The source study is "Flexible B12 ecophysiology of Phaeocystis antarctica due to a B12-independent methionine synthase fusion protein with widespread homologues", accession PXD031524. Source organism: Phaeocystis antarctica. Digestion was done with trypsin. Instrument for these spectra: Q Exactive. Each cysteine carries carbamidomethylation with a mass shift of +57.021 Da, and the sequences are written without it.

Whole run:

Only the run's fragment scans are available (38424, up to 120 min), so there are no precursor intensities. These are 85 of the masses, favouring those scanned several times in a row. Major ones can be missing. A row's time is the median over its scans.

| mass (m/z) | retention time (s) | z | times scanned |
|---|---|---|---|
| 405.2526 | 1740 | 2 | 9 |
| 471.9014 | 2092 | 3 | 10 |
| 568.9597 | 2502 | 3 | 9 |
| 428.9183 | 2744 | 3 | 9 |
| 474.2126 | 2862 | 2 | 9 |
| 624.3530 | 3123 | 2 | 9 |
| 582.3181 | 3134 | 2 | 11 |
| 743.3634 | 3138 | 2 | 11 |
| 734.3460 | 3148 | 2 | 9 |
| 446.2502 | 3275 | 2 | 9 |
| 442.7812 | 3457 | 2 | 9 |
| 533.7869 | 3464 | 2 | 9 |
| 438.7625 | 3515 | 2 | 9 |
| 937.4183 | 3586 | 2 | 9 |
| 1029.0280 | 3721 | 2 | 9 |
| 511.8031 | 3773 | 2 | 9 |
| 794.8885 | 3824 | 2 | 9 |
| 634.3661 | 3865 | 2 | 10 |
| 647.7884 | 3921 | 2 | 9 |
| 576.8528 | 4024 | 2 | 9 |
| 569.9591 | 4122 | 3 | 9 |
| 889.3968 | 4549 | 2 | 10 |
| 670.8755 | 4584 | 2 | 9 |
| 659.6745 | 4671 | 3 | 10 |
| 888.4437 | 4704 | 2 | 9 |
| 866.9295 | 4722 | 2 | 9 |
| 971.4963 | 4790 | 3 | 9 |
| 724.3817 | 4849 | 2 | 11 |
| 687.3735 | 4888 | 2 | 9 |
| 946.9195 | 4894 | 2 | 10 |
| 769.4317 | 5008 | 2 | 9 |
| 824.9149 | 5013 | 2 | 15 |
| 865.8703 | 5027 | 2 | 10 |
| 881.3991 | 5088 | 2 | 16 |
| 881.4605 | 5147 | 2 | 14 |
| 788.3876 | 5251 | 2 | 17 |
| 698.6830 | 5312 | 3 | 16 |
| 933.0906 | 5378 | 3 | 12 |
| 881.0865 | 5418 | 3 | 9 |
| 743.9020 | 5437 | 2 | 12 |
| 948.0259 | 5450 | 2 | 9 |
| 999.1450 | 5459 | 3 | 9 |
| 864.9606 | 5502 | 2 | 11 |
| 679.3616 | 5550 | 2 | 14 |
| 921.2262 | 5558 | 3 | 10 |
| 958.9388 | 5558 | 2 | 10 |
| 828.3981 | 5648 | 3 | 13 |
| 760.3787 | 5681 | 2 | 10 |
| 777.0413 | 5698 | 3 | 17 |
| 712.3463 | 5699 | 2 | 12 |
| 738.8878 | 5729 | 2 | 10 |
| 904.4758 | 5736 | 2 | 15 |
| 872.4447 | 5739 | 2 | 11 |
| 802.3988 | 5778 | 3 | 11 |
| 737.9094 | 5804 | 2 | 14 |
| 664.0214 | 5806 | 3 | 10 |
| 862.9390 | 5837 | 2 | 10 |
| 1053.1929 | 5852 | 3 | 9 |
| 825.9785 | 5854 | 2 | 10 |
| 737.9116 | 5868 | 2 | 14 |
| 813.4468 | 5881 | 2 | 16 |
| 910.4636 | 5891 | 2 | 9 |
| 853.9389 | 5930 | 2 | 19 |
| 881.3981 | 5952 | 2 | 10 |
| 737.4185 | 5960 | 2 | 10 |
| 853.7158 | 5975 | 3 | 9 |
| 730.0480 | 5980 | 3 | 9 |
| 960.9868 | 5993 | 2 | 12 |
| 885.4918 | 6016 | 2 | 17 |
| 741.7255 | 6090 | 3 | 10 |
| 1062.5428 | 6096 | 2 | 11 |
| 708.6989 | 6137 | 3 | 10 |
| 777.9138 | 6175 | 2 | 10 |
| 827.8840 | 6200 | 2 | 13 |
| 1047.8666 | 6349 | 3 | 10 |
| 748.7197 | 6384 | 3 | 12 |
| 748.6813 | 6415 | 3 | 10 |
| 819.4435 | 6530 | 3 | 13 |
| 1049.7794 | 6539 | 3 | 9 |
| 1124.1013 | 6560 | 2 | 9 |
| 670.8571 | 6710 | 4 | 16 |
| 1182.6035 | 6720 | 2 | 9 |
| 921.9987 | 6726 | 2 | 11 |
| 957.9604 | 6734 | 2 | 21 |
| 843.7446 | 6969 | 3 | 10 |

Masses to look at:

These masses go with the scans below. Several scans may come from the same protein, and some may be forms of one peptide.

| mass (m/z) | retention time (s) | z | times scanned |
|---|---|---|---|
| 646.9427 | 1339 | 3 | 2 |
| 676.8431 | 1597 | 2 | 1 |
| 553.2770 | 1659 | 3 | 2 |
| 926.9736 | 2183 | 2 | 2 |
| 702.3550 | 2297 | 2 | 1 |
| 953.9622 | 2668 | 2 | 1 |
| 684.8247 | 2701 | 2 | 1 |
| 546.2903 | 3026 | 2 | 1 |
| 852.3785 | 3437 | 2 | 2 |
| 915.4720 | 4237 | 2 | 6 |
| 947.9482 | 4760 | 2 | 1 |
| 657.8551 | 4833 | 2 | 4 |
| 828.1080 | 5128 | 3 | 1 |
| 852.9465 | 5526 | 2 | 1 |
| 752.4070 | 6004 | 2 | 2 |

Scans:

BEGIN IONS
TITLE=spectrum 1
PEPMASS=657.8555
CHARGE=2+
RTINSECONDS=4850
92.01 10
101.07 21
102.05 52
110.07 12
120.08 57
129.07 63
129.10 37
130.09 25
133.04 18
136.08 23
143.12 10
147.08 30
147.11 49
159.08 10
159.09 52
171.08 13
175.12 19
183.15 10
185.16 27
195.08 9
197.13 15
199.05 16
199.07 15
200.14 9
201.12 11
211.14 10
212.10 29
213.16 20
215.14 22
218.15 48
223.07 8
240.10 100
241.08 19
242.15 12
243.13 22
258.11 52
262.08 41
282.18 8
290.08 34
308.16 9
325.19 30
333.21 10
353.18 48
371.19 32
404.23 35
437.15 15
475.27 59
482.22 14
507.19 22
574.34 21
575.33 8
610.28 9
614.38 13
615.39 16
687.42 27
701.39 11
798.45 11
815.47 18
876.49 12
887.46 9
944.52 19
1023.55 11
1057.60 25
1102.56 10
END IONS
Fragment assignments: a1 at 101.07; imm. E at 102.05; y1-H2O at 129.10; y1-NH3 at 130.09; y1 at 147.11; y2-H2O at 200.14; y2-NH3 at 201.12; y2 at 218.15; b2-H2O at 240.10; b2-NH3 at 241.08; b2 at 258.11; b3-H2O at 353.18; b3 at 371.19; y9 at 944.52; y10 at 1057.60
Assignment: QELVAEREAAAK
Confidence: highly likely

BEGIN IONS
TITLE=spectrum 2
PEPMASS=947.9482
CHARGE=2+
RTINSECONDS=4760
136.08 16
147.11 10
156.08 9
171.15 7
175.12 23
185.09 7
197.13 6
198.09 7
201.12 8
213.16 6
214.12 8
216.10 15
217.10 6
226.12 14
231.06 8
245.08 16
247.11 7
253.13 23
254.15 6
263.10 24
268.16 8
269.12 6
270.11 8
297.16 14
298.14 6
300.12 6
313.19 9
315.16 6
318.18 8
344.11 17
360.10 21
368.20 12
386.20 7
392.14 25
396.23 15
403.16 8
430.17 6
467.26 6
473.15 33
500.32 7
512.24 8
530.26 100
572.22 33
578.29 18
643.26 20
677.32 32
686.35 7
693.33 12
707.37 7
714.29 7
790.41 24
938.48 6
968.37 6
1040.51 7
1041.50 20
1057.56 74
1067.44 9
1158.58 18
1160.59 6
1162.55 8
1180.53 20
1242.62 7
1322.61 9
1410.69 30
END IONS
Fragment assignments: y1 at 147.11; b2 at 263.10; internal PGI at 268.16; internal PDG at 270.11; y3 at 318.18; b3 at 392.14; internal QPGI at 396.23; y5-H2O at 512.24; y5 at 530.26; y6 at 677.32; y7 at 790.41; y10 at 1057.56
Assignment: FDEFNGQPGILFPDGNK
Confidence: almost certain

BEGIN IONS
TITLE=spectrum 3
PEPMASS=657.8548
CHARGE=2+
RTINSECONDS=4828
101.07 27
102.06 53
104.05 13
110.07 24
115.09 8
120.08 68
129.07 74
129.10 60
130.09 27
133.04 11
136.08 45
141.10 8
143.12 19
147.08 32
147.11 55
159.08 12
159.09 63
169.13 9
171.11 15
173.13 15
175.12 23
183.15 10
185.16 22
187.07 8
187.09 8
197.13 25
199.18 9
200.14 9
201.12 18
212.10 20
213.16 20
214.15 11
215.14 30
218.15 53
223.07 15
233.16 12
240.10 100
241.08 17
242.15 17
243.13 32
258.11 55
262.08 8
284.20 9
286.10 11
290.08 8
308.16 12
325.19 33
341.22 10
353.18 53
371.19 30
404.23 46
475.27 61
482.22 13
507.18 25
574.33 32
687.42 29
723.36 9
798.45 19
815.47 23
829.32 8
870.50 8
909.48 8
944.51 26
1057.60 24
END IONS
Same precursor as scan 1 and at about the same time. Recurring here: scan 1's b2, b3, y1, y2, y9 and y10.
Fragment assignments: a1 at 101.07; imm. E at 102.06; y1-H2O at 129.10; y1-NH3 at 130.09; y1 at 147.11; y2-H2O at 200.14; y2-NH3 at 201.12; y2 at 218.15; b2-H2O at 240.10; b2-NH3 at 241.08; b2 at 258.11; internal LVA at 284.20; b3-H2O at 353.18; b3 at 371.19; y9 at 944.51; y10 at 1057.60
Assignment: QELVAEREAAAK
Confidence: highly likely

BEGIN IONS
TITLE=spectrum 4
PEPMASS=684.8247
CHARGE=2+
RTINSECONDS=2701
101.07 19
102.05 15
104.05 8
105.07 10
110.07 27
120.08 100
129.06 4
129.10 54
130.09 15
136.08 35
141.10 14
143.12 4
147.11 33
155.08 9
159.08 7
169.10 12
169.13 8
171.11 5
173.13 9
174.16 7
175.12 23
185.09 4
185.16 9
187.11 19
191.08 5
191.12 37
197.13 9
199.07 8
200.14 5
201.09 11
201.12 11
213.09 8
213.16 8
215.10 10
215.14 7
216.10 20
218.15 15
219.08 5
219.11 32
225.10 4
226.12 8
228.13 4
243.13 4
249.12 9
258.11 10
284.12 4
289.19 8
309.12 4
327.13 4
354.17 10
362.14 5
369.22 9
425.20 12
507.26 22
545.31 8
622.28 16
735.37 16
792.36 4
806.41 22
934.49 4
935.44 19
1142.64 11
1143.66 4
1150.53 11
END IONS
Fragment assignments: imm. Q at 101.07; imm. E at 102.05; imm. M at 104.05; imm. F at 120.08; y1-H2O at 129.10; y1-NH3 at 130.09; y1 at 147.11; internal AS at 159.08; internal SM-CO at 191.08; a2 at 191.12; y2-H2O at 200.14; internal EA at 201.09; y2-NH3 at 201.12; internal SQ at 216.10; y2 at 218.15; internal SM at 219.08; b2 at 219.11; internal QE at 258.11; y3 at 289.19; y5 at 507.26; y6 at 622.28; y7 at 735.37; y8 at 806.41; y9 at 935.44; y11 at 1150.53
Assignment: FASQEALDSMAAK
Confidence: almost certain

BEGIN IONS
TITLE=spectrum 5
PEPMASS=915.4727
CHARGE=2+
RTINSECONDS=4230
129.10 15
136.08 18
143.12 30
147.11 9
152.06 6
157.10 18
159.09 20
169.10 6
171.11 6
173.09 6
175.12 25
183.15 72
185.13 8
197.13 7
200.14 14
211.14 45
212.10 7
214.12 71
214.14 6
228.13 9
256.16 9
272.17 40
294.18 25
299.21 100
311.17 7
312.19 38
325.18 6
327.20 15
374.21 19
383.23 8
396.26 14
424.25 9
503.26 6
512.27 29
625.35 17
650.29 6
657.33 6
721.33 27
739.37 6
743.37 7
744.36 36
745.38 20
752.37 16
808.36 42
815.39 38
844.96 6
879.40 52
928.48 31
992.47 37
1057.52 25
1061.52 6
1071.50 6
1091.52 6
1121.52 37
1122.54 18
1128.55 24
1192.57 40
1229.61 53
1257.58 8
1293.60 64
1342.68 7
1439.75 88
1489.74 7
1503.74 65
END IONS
Fragment assignments: a2 at 129.10; b2 at 157.10; y1 at 175.12; b3 at 214.12; internal GGI at 228.13; internal PIT-H2O at 294.18; a4 at 299.21; internal PIT at 312.19; internal GGIP at 325.18; b4 at 327.20; y3 at 374.21; internal PITA at 383.23; b5 at 424.25; y4 at 503.26; internal PITAE at 512.27; internal PITAEL at 625.35; y5 at 650.29; y6-CH4SO at 657.33; y6 at 721.33; y14-H2O^2 at 743.37; y7-CH4SO at 744.36; y14^2 at 752.37; y7 at 808.36; y8-CH4SO at 815.39; y8 at 879.40; y9-CH4SO at 928.48; y9 at 992.47; y10-CH4SO at 1057.52; y10 at 1121.52; y11-CH4SO at 1128.55; y11 at 1192.57; y12-CH4SO at 1229.61; y12 at 1293.60; y14-CH4SO at 1439.75; y14 at 1503.74
Assignment: VGGIPITAELASAM[Oxidation]EAQR
Confidence: almost certain

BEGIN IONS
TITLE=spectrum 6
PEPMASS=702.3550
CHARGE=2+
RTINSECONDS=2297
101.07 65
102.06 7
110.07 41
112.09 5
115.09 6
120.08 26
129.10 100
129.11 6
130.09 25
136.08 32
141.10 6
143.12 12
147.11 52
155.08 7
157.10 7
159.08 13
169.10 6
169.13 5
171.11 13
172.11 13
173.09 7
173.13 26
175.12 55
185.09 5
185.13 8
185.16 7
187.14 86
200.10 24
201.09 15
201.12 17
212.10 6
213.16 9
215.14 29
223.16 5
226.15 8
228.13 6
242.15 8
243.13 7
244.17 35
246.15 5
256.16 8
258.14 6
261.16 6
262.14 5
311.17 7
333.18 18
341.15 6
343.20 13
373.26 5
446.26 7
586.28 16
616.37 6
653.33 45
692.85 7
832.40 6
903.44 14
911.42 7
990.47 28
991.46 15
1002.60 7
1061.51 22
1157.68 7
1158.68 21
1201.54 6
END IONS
Fragment assignments: imm. Q at 101.07; imm. E at 102.06; y1-H2O at 129.10; y1-NH3 at 130.09; y1 at 147.11; a2 at 187.14; b2 at 215.14; y2 at 262.14; y3 at 333.18; b3 at 343.20; y11-H2O^2 at 586.28; y7 at 832.40; y8 at 903.44; y9 at 990.47; y10 at 1061.51
Assignment: TLQASAEEQIADK
Confidence: almost certain

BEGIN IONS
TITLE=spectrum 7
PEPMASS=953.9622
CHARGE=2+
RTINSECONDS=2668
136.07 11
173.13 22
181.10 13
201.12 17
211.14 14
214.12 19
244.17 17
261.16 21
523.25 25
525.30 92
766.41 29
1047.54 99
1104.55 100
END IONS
Fragment assignments: b3 at 214.12; y2 at 244.17; internal PPSPGS at 523.25; y5 at 525.30; y8 at 766.41; y11 at 1047.54; y12 at 1104.55
Assignment: AAAMTDELGPPSPGSPPSPK
Confidence: highly likely

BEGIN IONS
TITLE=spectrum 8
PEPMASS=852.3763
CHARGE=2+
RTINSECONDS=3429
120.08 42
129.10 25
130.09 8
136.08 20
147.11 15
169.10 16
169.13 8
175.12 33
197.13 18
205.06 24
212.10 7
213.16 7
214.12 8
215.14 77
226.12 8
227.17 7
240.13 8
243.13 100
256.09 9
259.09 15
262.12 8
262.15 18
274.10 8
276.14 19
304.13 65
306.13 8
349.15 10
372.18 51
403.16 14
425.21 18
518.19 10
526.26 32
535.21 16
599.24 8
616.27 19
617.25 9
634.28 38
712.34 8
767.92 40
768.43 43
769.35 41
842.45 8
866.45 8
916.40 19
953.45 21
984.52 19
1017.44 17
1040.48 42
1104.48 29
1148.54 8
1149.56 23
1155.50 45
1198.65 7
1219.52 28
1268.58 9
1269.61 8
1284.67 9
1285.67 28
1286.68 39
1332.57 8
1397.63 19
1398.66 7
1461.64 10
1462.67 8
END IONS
Fragment assignments: imm. Y at 136.08; y1 at 175.12; a2 at 215.14; b2 at 243.13; y2 at 262.15; b3 at 372.18; y3 at 425.21; y4 at 526.26; y5 at 712.34; y6 at 769.35; y7 at 916.40; y8-CH4SO at 953.45; y8 at 1017.44; y9-CH4SO at 1040.48; y9 at 1104.48; y10-CH4SO at 1155.50; y10 at 1219.52; y11-CH4SO at 1268.58; y11 at 1332.57; y12-CH4SO at 1397.63; y12 at 1461.64
Assignment: LEELDSTM[Oxidation]GWTYSR
Confidence: highly likely

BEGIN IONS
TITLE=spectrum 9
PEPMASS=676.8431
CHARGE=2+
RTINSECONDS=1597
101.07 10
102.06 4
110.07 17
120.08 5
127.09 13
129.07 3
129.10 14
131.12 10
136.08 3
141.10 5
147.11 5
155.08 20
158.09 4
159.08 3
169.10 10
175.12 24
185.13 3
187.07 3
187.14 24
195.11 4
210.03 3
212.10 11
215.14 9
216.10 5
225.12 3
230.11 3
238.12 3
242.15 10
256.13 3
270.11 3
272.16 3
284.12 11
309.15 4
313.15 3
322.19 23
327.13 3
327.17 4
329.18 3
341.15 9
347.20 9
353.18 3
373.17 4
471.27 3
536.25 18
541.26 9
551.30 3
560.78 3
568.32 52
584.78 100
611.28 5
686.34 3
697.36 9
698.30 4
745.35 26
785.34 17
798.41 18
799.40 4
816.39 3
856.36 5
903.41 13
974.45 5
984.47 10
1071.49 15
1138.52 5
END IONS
Fragment assignments: imm. E at 102.06; y1-NH3 at 158.09; y1 at 175.12; a2 at 187.14; internal GPG at 212.10; b2 at 215.14; b3 at 272.16; internal PGE at 284.12; internal GPGE at 341.15; y5 at 471.27; y11^2 at 541.26; y6-NH3 at 551.30; y12-H2O^2 at 560.78; y6 at 568.32; y7 at 697.36; y8 at 798.41; y10 at 984.47
Assignment: TLGPGETEPPAGAR
Confidence: almost certain

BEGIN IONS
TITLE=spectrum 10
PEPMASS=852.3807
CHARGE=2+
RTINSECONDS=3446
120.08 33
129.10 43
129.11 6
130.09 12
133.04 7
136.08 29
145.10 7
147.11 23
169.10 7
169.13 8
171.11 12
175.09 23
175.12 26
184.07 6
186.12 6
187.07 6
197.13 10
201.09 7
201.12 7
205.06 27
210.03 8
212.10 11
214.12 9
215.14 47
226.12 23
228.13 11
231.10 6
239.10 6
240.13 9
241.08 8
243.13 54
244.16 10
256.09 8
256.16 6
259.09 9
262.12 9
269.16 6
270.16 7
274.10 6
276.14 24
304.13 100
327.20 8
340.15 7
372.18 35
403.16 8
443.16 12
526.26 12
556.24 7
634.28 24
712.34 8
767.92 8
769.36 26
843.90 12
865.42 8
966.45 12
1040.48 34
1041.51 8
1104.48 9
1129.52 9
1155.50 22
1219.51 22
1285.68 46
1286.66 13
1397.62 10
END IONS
The same precursor as scan 8 and at about the same time. Recurring here: that scan's b2, b3, y1, y4, y5, y6, y9 and y10.
Fragment assignments: imm. Y at 136.08; y1 at 175.12; a2 at 215.14; b2 at 243.13; b3 at 372.18; y4 at 526.26; y5 at 712.34; y6 at 769.36; y9-CH4SO at 1040.48; y9 at 1104.48; y10-CH4SO at 1155.50; y10 at 1219.51; y12-CH4SO at 1397.62
Assignment: LEELDSTM[Oxidation]GWTYSR
Confidence: almost certain

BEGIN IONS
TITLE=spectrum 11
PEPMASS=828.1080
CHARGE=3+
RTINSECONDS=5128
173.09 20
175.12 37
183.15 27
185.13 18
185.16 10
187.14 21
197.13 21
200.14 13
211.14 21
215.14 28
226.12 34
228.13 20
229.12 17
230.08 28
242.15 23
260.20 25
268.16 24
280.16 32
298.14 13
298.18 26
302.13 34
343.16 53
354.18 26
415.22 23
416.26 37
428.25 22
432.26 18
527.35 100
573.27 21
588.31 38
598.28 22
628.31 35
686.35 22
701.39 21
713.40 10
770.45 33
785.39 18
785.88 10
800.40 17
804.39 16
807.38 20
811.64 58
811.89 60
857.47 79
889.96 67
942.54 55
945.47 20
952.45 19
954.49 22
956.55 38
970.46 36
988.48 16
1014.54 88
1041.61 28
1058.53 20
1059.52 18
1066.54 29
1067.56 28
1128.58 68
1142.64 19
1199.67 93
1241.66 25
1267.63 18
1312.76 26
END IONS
Fragment assignments: b2 at 185.13; internal LGG at 228.13; y2 at 260.20; internal PAV at 268.16; internal TPV-H2O at 280.16; internal TPV at 298.18; internal GSTP at 343.16; internal LQVS at 428.25; y5 at 527.35; b6 at 573.27; b7 at 686.35; y8 at 770.45; b9 at 800.40; y9 at 857.47; y10 at 956.55; b11-H2O at 970.46; b11 at 988.48; y11-NH3 at 1067.56; parent^2 at 1241.66; b14-H2O at 1267.63
Assignment: IAAGEMLGGSTPVTLQVSGADPAVLK
Confidence: highly likely

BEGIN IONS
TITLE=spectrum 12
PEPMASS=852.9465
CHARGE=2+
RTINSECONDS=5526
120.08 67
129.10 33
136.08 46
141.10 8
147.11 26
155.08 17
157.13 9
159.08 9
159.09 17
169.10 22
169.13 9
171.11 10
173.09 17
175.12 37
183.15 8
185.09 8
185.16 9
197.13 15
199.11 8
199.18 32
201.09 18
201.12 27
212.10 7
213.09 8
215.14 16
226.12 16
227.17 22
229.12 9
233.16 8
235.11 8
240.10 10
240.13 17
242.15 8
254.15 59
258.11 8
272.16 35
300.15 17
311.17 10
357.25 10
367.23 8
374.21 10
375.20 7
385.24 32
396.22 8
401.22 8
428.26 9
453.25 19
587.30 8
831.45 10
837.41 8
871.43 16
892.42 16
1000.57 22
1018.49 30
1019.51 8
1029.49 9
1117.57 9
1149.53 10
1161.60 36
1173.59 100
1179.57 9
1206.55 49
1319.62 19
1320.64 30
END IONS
Fragment assignments: imm. F at 120.08; y1 at 175.12; a2 at 199.18; b2 at 227.17; internal ALG at 242.15; internal PVG at 254.15; internal LSA at 272.16; a4 at 357.25; b4-H2O at 367.23; b4 at 385.24; y4 at 428.26; y8 at 871.43; y9 at 1018.49; y10 at 1149.53; y11 at 1206.55; y12 at 1319.62
Assignment: ILSALGMFEENAPVGR selected as M+1
Confidence: almost certain

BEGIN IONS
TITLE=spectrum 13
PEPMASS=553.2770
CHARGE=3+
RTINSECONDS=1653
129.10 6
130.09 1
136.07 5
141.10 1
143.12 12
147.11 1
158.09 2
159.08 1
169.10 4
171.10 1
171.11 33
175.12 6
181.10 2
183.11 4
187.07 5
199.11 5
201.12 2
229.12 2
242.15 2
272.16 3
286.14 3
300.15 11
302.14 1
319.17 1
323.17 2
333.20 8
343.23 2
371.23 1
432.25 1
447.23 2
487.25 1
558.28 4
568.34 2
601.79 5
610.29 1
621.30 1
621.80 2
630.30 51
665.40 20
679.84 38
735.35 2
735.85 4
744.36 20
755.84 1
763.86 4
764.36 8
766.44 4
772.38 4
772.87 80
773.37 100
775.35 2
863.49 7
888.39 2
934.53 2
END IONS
Fragment assignments: no assignments
Assignment: no reliable match

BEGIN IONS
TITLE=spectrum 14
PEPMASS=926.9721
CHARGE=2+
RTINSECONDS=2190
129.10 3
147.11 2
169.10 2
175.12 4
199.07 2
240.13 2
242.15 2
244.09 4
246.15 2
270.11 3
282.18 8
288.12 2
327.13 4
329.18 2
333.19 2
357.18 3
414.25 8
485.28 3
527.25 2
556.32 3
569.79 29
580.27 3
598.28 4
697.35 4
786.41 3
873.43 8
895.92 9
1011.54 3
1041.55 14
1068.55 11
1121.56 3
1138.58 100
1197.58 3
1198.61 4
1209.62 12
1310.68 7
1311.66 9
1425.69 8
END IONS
Fragment assignments: b2-H2O at 169.10; y1 at 175.12; internal AAP at 240.13; internal LQ at 242.15; internal QD at 244.09; y2 at 246.15; internal DTA-H2O at 270.11; b3-H2O at 282.18; internal DTA at 288.12; internal SLQ at 329.18; internal LQD at 357.18; y4 at 414.25; y5 at 485.28; y6 at 556.32; y12^2 at 569.79; b7-H2O at 697.35; y8 at 786.41; y9 at 873.43; y12-NH3 at 1121.56; y12 at 1138.58; y13 at 1209.62; y14 at 1310.68; y15 at 1425.69
Assignment: VSLQDTAPPASTEAAPAAR
Confidence: almost certain

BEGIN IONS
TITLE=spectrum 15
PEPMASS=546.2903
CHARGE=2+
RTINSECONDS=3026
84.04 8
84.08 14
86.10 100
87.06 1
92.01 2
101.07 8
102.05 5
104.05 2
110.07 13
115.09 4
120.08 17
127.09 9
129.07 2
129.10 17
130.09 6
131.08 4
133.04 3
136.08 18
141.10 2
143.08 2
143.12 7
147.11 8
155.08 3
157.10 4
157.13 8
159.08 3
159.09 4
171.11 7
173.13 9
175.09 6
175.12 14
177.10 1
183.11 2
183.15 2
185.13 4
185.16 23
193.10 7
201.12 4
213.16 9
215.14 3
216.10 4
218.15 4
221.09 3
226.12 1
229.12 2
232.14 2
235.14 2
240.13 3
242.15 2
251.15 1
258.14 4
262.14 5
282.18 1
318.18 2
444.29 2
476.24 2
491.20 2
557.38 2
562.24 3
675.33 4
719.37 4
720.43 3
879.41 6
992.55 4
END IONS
Fragment assignments: imm. K-NH3 at 84.08; imm. L/I at 86.10; imm. N at 87.06; imm. F at 120.08; y1-H2O at 129.10; y1-NH3 at 130.09; y1 at 147.11; internal VG at 157.10; internal LA-CO at 157.13; internal LA at 185.13; a2 at 185.16; b2 at 213.16; y2 at 262.14; internal GFL at 318.18; y4 at 491.20; y5 at 562.24; y6 at 675.33; y8 at 879.41
Assignment: LVGFLANDDK
Confidence: almost certain

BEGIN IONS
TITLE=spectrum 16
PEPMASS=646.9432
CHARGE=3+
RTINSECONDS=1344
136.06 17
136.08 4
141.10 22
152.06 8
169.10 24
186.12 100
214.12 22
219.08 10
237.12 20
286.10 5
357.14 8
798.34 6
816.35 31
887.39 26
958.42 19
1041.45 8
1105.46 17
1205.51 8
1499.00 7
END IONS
Fragment assignments: a2 at 186.12; b2 at 214.12; internal AM[Oxidation] at 219.08; y7-H2O at 798.34; y7 at 816.35; y8 at 887.39; y9 at 958.42; y10 at 1105.46
Assignment: NVESSAM[Oxidation]VM[Oxidation]AASNDDHTK
Confidence: highly likely

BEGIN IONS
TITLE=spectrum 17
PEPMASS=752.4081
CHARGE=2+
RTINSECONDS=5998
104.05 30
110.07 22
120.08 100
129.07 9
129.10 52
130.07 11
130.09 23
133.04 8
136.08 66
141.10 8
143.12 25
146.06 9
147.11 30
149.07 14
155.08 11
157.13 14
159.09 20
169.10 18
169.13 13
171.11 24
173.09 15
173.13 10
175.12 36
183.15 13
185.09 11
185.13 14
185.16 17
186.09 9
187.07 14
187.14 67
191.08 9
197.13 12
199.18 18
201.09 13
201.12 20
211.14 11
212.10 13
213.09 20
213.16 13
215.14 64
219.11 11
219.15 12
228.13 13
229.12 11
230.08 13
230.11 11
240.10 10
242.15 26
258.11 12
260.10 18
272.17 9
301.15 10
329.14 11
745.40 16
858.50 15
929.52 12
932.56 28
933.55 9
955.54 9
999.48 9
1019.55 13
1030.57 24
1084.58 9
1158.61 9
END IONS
Fragment assignments: no assignments
Assignment: no confident match

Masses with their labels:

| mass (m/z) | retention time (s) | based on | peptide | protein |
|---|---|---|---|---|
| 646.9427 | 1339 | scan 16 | NVESSAM[Oxidation]VM[Oxidation]AASNDDHTK | tRNA-binding domain-containing protein (A0A7S0HMM9) |
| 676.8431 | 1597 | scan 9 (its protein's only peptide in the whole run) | TLGPGETEPPAGAR | ShKT domain-containing protein (A0A7S0F485) (rests on one peptide) |
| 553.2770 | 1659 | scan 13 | no label | - |
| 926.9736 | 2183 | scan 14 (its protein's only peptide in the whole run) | VSLQDTAPPASTEAAPAAR | Uncharacterized protein (A0A7S0E4B7) (rests on one peptide) |
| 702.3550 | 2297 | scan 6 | TLQASAEEQIADK | Lactate/malate dehydrogenase C-terminal domain-containing protein (A0A7S0NDM3) |
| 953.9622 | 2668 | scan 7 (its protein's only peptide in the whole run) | AAAMTDELGPPSPGSPPSPK | Mannitol dehydrogenase C-terminal domain-containing protein (A0A7S0ESJ1) (rests on one peptide) |
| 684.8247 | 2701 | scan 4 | FASQEALDSMAAK | Uncharacterized protein (A0A7S0I2T7) |
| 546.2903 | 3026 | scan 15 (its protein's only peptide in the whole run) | LVGFLANDDK | Methenyltetrahydrofolate cyclohydrolase (A0A7S0F588) (rests on one peptide) |
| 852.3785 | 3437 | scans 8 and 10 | LEELDSTM[Oxidation]GWTYSR | Lactate/malate dehydrogenase C-terminal domain-containing protein (A0A7S0NDM3) |
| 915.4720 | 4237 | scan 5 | VGGIPITAELASAM[Oxidation]EAQR | Lactate/malate dehydrogenase C-terminal domain-containing protein (A0A7S0NDM3) |
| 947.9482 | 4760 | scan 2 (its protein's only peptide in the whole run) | FDEFNGQPGILFPDGNK | Uncharacterized protein (A0A7S0ETN4) (rests on one peptide) |
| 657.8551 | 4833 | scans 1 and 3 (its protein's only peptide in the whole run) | QELVAEREAAAK | Uncharacterized protein (A0A7S0NDC5) (rests on one peptide) |
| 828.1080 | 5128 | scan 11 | IAAGEMLGGSTPVTLQVSGADPAVLK | Lactate/malate dehydrogenase C-terminal domain-containing protein (A0A7S0NDM3) |
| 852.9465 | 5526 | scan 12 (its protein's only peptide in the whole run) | ILSALGMFEENAPVGR selected as M+1 | Methenyltetrahydrofolate cyclohydrolase (A0A7S0F588) (rests on one peptide) |
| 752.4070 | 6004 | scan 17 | no label | - |

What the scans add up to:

- Scans 5, 6, 8, 10 and 11: 4 peptides of Lactate/malate dehydrogenase C-terminal domain-containing protein (PANT1444_LOCUS18925, A0A7S0NDM3). These scans cover residues 64-77, 106-131, 207-219 and 322-339 of its 344 residues.
- Scans 12 and 15: 2 peptides of Methenyltetrahydrofolate cyclohydrolase (PANT1444_LOCUS16719, A0A7S0F588). These scans cover residues 46-55 and 164-179 of its 349 residues.